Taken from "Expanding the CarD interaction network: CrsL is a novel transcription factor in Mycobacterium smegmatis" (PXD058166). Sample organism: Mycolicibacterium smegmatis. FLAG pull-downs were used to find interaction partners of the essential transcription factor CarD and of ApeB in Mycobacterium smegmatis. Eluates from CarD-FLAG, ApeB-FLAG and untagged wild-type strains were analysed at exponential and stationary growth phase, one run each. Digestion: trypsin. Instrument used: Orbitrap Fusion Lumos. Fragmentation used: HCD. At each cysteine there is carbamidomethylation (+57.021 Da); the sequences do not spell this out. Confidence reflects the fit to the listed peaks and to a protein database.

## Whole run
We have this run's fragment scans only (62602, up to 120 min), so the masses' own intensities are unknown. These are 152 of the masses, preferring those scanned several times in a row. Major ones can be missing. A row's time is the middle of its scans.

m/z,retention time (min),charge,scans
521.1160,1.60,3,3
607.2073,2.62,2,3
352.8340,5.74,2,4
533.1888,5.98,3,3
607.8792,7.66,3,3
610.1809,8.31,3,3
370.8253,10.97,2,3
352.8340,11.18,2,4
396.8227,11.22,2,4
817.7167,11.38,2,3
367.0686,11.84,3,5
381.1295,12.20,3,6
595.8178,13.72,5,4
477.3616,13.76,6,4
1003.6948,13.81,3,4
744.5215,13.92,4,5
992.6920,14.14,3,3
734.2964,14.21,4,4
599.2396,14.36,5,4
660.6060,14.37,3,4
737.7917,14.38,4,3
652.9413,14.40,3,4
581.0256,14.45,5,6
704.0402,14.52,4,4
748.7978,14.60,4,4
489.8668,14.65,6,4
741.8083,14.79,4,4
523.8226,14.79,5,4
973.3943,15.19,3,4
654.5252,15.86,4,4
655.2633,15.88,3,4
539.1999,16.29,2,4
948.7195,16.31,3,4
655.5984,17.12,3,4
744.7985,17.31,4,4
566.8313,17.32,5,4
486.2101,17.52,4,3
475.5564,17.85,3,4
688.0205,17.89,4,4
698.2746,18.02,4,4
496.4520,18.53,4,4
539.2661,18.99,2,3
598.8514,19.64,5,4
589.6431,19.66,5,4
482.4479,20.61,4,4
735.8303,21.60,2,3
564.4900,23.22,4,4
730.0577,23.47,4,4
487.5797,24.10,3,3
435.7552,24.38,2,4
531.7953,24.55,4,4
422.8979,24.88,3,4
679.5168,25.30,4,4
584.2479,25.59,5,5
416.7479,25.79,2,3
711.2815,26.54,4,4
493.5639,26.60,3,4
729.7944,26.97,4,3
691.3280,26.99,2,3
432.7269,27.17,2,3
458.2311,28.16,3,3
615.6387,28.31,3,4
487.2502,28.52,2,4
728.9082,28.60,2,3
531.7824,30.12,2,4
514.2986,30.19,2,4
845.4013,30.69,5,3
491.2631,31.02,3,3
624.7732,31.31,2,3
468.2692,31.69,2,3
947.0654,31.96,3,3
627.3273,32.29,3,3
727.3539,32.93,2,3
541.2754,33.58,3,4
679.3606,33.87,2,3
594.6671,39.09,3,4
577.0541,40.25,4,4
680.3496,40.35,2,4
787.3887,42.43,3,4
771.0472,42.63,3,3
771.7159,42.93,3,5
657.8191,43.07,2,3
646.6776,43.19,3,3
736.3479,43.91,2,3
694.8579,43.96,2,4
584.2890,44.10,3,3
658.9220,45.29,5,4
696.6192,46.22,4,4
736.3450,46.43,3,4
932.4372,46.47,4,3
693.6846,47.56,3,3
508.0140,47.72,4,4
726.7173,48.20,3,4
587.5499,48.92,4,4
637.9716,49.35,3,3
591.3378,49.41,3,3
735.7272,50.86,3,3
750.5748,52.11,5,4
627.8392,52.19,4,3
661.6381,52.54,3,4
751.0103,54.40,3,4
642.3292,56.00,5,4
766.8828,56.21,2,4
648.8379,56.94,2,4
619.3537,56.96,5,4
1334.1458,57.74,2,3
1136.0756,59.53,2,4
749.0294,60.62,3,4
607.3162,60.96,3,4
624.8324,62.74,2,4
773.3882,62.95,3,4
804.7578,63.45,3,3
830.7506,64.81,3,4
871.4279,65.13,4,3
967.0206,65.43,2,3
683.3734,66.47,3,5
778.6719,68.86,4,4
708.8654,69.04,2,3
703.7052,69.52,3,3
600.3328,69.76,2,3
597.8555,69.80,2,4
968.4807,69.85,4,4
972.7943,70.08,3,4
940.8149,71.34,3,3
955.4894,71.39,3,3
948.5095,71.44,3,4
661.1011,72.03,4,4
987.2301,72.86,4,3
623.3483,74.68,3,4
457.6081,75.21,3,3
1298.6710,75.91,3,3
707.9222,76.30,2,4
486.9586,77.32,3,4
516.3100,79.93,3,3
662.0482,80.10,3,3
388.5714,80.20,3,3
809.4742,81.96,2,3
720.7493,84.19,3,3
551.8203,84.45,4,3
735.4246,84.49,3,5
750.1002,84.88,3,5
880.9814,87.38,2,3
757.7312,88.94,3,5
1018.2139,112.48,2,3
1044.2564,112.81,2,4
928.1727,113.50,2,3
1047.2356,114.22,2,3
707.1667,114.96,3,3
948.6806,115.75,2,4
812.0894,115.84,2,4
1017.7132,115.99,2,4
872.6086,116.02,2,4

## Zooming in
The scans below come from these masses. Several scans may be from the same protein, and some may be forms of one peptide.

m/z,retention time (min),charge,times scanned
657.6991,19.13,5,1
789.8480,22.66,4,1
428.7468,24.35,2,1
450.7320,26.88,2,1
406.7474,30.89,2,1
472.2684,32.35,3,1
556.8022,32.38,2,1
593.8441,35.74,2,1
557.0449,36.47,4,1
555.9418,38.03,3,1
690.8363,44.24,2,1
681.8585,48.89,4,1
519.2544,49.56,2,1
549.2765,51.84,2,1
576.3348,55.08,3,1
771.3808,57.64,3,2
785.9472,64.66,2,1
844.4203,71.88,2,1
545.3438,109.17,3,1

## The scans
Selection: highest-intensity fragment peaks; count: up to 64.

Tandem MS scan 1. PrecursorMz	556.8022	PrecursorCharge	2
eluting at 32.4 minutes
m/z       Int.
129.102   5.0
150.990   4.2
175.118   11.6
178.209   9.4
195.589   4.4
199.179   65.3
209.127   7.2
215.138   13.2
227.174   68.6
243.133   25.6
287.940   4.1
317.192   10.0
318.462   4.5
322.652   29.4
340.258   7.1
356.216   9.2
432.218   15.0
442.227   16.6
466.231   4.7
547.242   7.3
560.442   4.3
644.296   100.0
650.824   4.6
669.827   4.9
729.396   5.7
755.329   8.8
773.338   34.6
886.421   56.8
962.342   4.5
ID: LLIEPDDAAR 99%
Marked peaks: 175.118 [y1], 317.192 [y3], 432.218 [y4], 547.242 [y5], 644.296 [y6], 322.652 [y6++], 773.338 [y7], 886.421 [y8], 227.174 [b2], 340.258 [b3], 755.329 [y7-H2O], 199.179 [a2], 215.138 [int(IE-CO)], 243.133 [int(IE)], 356.216 [int(LIE)]

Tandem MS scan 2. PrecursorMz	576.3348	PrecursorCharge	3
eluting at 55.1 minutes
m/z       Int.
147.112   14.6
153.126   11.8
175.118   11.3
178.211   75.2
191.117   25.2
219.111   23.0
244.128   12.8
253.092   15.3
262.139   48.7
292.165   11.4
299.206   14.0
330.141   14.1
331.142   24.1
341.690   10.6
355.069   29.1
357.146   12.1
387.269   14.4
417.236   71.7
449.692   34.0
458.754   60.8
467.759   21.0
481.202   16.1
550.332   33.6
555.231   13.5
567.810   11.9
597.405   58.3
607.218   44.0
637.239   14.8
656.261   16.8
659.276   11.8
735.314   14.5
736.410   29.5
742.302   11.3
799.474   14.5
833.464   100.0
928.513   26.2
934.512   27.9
ID: RLSVTLEEMAPLIVR 90%
Marked peaks: 175.118 [y1], 387.269 [y3], 597.405 [y5], 299.206 [y5++], 928.513 [b8]
Looks chimeric with: AFTPWYLVR, 2+, precursor 576.81. Ions: 219.111 [b2], 550.332 [y4], 736.410 [y5], 833.464 [y6], 934.512 [y7]

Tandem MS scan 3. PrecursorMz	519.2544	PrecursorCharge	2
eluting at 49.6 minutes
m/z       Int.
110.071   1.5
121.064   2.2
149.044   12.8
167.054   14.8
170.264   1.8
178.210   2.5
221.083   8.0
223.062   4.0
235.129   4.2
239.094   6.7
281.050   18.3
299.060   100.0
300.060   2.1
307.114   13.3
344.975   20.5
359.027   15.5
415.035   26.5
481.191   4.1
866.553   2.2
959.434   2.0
ID: no confident match

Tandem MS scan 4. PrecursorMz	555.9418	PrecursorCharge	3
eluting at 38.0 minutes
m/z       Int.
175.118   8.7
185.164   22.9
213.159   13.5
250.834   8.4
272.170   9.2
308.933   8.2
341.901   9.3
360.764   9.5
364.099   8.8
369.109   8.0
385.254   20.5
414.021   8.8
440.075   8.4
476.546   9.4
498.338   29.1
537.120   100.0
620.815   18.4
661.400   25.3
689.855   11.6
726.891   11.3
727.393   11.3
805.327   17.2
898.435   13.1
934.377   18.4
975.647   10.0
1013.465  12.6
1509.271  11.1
ID: ERMMAGEEAYLLPR 99%
Marked peaks: 175.118 [y1], 272.170 [y2], 385.254 [y3], 498.338 [y4], 661.400 [y5], 805.327 [b7], 934.377 [b8]

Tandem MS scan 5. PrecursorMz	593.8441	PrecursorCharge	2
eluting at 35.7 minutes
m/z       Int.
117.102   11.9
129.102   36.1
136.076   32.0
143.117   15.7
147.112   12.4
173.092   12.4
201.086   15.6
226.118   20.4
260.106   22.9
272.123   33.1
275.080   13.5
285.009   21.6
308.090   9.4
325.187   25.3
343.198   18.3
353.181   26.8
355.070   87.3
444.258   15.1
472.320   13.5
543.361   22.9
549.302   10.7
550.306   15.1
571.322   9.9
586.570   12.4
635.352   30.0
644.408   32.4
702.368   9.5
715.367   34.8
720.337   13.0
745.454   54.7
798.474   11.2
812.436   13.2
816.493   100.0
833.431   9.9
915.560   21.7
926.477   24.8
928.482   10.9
ID: EAAVATTALALR 99%
Marked peaks: 472.320 [y4], 543.361 [y5], 644.408 [y6], 745.454 [y7], 816.493 [y8], 915.560 [y9], 201.086 [b2], 272.123 [b3], 715.367 [b8], 798.474 [y8-H2O], 353.181 [b4-H2O], 173.092 [a2], 343.198 [int(AVAT)]

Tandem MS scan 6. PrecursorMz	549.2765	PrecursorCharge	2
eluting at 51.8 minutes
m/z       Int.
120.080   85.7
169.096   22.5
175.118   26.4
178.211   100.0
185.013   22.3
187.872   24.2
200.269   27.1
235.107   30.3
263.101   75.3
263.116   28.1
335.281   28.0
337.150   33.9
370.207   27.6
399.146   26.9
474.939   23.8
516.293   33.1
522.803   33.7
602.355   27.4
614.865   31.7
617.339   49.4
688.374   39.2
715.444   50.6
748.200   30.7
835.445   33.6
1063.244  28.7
ID: FDFATPMLR 99%
Marked peaks: 175.118 [y1], 516.293 [y4], 617.339 [y5], 688.374 [y6], 835.445 [y7], 263.101 [b2], 235.107 [a2], 120.080 [imm. F]

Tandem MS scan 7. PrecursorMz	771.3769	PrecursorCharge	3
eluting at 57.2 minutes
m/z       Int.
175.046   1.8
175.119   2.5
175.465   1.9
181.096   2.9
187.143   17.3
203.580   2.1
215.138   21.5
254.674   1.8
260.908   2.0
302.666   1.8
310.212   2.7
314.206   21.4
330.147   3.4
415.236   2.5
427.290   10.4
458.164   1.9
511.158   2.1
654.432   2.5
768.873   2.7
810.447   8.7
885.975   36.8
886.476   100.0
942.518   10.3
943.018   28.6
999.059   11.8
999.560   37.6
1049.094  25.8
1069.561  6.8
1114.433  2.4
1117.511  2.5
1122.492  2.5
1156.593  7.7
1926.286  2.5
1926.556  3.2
ID: MPTLWFADGHSTSAPVYLYR 90%
Marked peaks: 175.119 [y1], 810.447 [y6], 1069.561 [y9], 1156.593 [y10], 768.873 [y14++], 330.147 [b3]

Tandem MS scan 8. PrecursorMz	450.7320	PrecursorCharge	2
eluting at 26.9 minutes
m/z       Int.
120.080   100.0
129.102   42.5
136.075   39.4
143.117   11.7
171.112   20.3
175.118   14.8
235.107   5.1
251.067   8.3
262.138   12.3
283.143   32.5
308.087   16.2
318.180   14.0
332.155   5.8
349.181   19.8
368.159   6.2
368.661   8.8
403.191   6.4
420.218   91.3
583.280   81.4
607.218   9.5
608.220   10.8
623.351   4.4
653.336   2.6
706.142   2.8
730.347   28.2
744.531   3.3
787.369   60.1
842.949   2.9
ID: LGFYASSR 99%
Marked peaks: 175.118 [y1], 349.181 [y3], 420.218 [y4], 583.280 [y5], 730.347 [y6], 787.369 [y7], 171.112 [b2], 318.180 [b3], 332.155 [y3-NH3], 403.191 [y4-NH3], 143.117 [a2], 235.107 [int(YA)], 368.159 [int(GFY)], 120.080 [imm. F], 136.075 [imm. Y]

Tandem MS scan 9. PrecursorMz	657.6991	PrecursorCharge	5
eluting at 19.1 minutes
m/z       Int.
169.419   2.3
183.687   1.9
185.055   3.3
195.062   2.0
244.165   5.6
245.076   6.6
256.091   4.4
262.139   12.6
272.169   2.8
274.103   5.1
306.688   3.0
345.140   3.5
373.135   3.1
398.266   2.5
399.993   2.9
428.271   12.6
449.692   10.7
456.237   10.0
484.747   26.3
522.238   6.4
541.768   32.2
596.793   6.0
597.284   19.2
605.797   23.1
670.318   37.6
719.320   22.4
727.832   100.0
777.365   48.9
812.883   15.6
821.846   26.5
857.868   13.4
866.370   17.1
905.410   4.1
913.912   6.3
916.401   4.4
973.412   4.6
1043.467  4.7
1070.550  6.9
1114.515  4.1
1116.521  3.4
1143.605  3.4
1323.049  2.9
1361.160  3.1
ID: KNNDDDKNVASDAADSAVDEQNGPAAEDRPR 90%
Marked peaks: 272.169 [y2], 428.271 [y3], 456.237 [y8++], 484.747 [y9++], 541.768 [y10++], 605.797 [y11++], 670.318 [y12++], 727.832 [y13++], 777.365 [y14++], 812.883 [y15++], 913.912 [y17++], 1043.467 [b9], 522.238 [b9++], 1114.515 [b10], 866.370 [b17++], 973.412 [b19++], 596.793 [y11-H2O++], 597.284 [y11-NH3++], 719.320 [y13-NH3++], 821.846 [b16-H2O++], 245.076 [int(DE)], 256.091 [int(ASD-H2O)], 274.103 [int(ASD)], 345.140 [int(ASDA)], 373.135 [int(DEQ)]

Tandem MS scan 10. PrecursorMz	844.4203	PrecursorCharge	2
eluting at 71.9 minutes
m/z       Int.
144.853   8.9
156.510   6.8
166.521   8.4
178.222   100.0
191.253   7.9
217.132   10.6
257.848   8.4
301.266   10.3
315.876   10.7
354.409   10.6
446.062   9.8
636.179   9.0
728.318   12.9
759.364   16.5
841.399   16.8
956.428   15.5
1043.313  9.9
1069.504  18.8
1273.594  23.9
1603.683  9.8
ID: LGPFGFLDLSEYSSR 90%
Marked peaks: 728.318 [y6], 841.399 [y7], 956.428 [y8], 1069.504 [y9], 1273.594 [y11], 759.364 [y13++]

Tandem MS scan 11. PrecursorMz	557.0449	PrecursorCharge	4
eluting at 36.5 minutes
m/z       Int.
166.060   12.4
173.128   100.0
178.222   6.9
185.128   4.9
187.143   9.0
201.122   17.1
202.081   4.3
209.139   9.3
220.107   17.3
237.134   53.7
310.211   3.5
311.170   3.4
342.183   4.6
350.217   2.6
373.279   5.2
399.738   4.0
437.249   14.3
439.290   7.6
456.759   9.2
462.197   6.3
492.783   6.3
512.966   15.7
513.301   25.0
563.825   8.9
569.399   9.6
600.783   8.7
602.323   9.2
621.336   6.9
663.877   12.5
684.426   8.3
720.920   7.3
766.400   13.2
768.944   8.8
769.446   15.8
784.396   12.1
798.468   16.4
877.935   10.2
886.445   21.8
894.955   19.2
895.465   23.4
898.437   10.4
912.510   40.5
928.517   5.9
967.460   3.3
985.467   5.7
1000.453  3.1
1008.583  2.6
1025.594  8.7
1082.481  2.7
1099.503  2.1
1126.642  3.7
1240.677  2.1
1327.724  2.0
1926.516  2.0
ID: unassigned

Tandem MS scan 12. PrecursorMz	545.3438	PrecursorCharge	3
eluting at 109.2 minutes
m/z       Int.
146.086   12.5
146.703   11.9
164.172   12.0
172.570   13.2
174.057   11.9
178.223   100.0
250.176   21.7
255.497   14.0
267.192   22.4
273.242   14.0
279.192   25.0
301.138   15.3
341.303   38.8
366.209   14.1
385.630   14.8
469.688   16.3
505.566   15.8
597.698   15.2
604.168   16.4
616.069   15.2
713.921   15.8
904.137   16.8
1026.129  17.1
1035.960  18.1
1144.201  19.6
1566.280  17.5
ID: none found

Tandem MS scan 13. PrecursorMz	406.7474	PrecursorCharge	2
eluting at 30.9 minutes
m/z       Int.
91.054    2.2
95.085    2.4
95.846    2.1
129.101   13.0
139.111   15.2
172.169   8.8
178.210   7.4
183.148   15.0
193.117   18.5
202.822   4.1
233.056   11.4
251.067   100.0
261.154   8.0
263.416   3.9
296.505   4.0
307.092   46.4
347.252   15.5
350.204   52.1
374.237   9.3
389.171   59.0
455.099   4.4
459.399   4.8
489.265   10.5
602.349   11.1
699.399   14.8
ID: IPIDLGGK 99%
Marked peaks: 261.154 [y3], 374.237 [y4], 489.265 [y5], 602.349 [y6], 699.399 [y7], 350.204 [y7++], 129.101 [y1-H2O], 183.148 [a2]

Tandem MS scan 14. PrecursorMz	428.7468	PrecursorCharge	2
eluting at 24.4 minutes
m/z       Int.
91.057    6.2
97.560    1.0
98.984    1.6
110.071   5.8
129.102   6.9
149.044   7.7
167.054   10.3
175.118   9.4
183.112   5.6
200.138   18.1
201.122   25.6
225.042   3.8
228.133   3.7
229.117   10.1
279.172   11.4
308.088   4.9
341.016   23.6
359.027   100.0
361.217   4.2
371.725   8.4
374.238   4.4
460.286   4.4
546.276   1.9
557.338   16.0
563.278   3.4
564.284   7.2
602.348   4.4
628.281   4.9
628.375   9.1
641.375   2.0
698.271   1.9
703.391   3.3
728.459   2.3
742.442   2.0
ID: DIAPVVSR 99%
Marked peaks: 175.118 [y1], 361.217 [y3], 460.286 [y4], 557.338 [y5], 279.172 [y5++], 628.375 [y6], 229.117 [b2], 201.122 [a2]

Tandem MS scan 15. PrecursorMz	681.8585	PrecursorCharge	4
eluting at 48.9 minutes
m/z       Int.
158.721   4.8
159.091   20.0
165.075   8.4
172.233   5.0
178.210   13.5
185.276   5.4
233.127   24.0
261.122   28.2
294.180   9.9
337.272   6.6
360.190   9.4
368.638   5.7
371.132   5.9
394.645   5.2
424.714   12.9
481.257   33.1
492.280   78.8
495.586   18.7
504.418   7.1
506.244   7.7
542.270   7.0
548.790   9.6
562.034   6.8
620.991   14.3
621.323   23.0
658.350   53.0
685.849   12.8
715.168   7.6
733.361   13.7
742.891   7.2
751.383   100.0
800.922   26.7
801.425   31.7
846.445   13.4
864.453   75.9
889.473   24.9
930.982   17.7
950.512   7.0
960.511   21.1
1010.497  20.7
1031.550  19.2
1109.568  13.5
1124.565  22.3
ID: LGAAHATELPYVWGNLAAGPKDPTFK 90%
Marked peaks: 294.180 [y2], 492.280 [y4], 889.473 [y8], 960.511 [y9], 1031.550 [y10], 658.350 [y13++], 800.922 [y15++], 930.982 [y17++], 620.991 [y17+++], 864.453 [b9], 481.257 [b10++], 1124.565 [b11], 621.323 [y12-NH3++], 733.361 [b8-H2O], 846.445 [b9-H2O], 233.127 [int(PY-CO)], 261.122 [int(PY)], 360.190 [int(PYV)], 159.091 [imm. W], 801.425 [y15++ 13C]

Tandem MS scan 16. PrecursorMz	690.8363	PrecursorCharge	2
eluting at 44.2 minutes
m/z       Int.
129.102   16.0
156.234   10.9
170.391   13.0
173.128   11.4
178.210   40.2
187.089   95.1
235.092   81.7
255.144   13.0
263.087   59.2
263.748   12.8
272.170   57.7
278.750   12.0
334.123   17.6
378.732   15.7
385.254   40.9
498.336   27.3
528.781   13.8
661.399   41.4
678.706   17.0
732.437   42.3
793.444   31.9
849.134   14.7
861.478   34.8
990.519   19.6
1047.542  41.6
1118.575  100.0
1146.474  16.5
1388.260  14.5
Relative to scan 4, the neutral mass is about 285.15 Da lighter. Recurring here: that scan's y2, y3, y4 and y5.
ID: MMAGEEAYLLPR 99%
Marked peaks: 272.170 [y2], 385.254 [y3], 498.336 [y4], 661.399 [y5], 732.437 [y6], 861.478 [y7], 990.519 [y8], 1047.542 [y9], 1118.575 [y10], 263.087 [b2], 334.123 [b3], 255.144 [y2-NH3], 235.092 [a2]

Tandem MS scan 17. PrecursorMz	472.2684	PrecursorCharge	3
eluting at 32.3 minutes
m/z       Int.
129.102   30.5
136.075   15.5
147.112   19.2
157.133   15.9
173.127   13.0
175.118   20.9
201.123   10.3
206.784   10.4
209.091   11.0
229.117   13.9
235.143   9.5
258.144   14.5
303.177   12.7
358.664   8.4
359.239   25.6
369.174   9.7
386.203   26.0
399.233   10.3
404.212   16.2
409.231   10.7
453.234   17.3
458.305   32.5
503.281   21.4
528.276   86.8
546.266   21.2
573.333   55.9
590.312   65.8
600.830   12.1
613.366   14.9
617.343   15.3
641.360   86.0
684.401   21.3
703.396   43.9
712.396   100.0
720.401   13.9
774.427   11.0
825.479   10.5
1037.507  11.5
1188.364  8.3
ID: RLEELALSVEQK 99%
Marked peaks: 147.112 [y1], 404.212 [y3], 503.281 [y4], 590.312 [y5], 703.396 [y6], 774.427 [y7], 399.233 [b3], 528.276 [b4], 641.360 [b5], 712.396 [b6], 825.479 [b7], 129.102 [y1-H2O], 258.144 [y2-NH3], 386.203 [y3-H2O], 613.366 [a5], 684.401 [a6], 173.127 [int(LS-CO)], 201.123 [int(LS)], 229.117 [int(VE)]
Looks chimeric with: VKENEPFDVALR, 3+, precursor 472.92. Ions: 175.118 [y1], 359.239 [y3], 458.305 [y4], 573.333 [y5], 720.401 [y6]

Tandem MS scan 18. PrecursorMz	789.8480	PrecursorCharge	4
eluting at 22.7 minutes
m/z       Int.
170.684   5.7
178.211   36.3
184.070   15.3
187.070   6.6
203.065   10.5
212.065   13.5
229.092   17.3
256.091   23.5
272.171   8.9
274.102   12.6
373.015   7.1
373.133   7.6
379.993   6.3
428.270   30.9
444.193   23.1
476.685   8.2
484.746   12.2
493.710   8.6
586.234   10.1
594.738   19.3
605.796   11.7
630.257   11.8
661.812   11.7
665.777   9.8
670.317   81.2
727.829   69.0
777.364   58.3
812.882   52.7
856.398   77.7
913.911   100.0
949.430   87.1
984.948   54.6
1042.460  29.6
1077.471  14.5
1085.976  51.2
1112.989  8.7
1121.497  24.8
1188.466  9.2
Compared with scan 9, this peptide measures about 128.10 Da lighter. The peaks in common include that scan's y3, y9++, y11++, y12++, y13++, y14++, y15++ and y17++.
ID: NNDDDKNVASDAADSAVDEQNGPAAEDRPR 99%
Marked peaks: 272.171 [y2], 428.270 [y3], 484.746 [y9++], 605.796 [y11++], 670.317 [y12++], 727.829 [y13++], 777.364 [y14++], 812.882 [y15++], 856.398 [y16++], 913.911 [y17++], 949.430 [y18++], 984.948 [y19++], 1042.460 [y20++], 1085.976 [y21++], 1121.497 [y22++], 229.092 [b2], 493.710 [b9++], 1188.466 [b11], 594.738 [b11++], 630.257 [b12++], 665.777 [b13++], 1077.471 [y21-NH3++], 1112.989 [y22-NH3++], 212.065 [b2-NH3], 187.070 [int(DA)], 203.065 [int(SD)], 256.091 [int(ASD-H2O)], 274.102 [int(ASD)], 373.133 [int(DEQ)]

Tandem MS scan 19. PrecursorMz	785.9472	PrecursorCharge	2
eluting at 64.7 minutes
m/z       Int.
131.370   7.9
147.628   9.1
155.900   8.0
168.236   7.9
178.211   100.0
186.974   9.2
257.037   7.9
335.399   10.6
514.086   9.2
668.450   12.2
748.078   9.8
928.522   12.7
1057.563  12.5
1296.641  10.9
ID: LSVTLEEMAPLIVR 60%
Marked peaks: 668.450 [y6], 928.522 [y8], 1057.563 [y9]

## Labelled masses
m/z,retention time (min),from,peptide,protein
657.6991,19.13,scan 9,KNNDDDKNVASDAADSAVDEQNGPAAEDRPR,Conserved transmembrane protein (I7GD66)
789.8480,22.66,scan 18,NNDDDKNVASDAADSAVDEQNGPAAEDRPR,Conserved transmembrane protein (I7GD66)
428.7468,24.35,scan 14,DIAPVVSR,Spore protein YkvP/CgeB glycosyl transferase-like domain-containing protein (I7FTP4)
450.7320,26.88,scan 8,LGFYASSR,Conserved transmembrane protein (I7GD66)
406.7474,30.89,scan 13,IPIDLGGK,Carboxylic ester hydrolase (A0QYI2)
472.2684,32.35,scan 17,RLEELALSVEQK,Spore protein YkvP/CgeB glycosyl transferase-like domain-containing protein (I7FTP4)
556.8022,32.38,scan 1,LLIEPDDAAR,Carboxylic ester hydrolase (A0QYI2)
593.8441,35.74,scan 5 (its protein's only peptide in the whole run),EAAVATTALALR,irpA (rests on one peptide)
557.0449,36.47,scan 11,unlabelled,-
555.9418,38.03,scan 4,ERMMAGEEAYLLPR,Conserved transmembrane protein (I7GD66)
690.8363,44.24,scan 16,MMAGEEAYLLPR,Conserved transmembrane protein (I7GD66)
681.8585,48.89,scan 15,LGAAHATELPYVWGNLAAGPKDPTFK,Carboxylic ester hydrolase (A0QYI2)
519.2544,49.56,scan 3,unlabelled,-
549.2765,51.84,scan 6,FDFATPMLR,Carboxylic ester hydrolase (A0QYI2)
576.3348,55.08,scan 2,RLSVTLEEMAPLIVR,Spore protein YkvP/CgeB glycosyl transferase-like domain-containing protein (I7FTP4)
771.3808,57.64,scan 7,MPTLWFADGHSTSAPVYLYR,Carboxylic ester hydrolase (A0QYI2)
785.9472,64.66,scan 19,LSVTLEEMAPLIVR (uncertain),"Spore protein YkvP/CgeB glycosyl transferase-like domain-containing protein (I7FTP4), if the peptide is right"
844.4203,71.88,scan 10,LGPFGFLDLSEYSSR,Carboxylic ester hydrolase (A0QYI2)
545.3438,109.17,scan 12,unlabelled,-

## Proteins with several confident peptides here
- Scans 1, 6, 7, 10, 13 and 15: 6 peptides of Carboxylic ester hydrolase (MSMEG_3667, A0QYI2). These scans cover residues 76-83, 146-160, 249-258, 388-416 and 420-445 of its 520 residues.
- Scans 2, 14 and 17: 3 peptides of Spore protein YkvP/CgeB glycosyl transferase-like domain-containing protein (MSMEI_5810, I7FTP4). These scans cover residues 30-37, 88-102 and 388-399 of its 404 residues. Scan 19 may belong here too.
- Scans 4, 8, 9, 16 and 18: 5 peptides of Conserved transmembrane protein (MSMEI_4172, I7GD66). These scans cover residues 63-93, 157-170 and 256-263 of its 284 residues.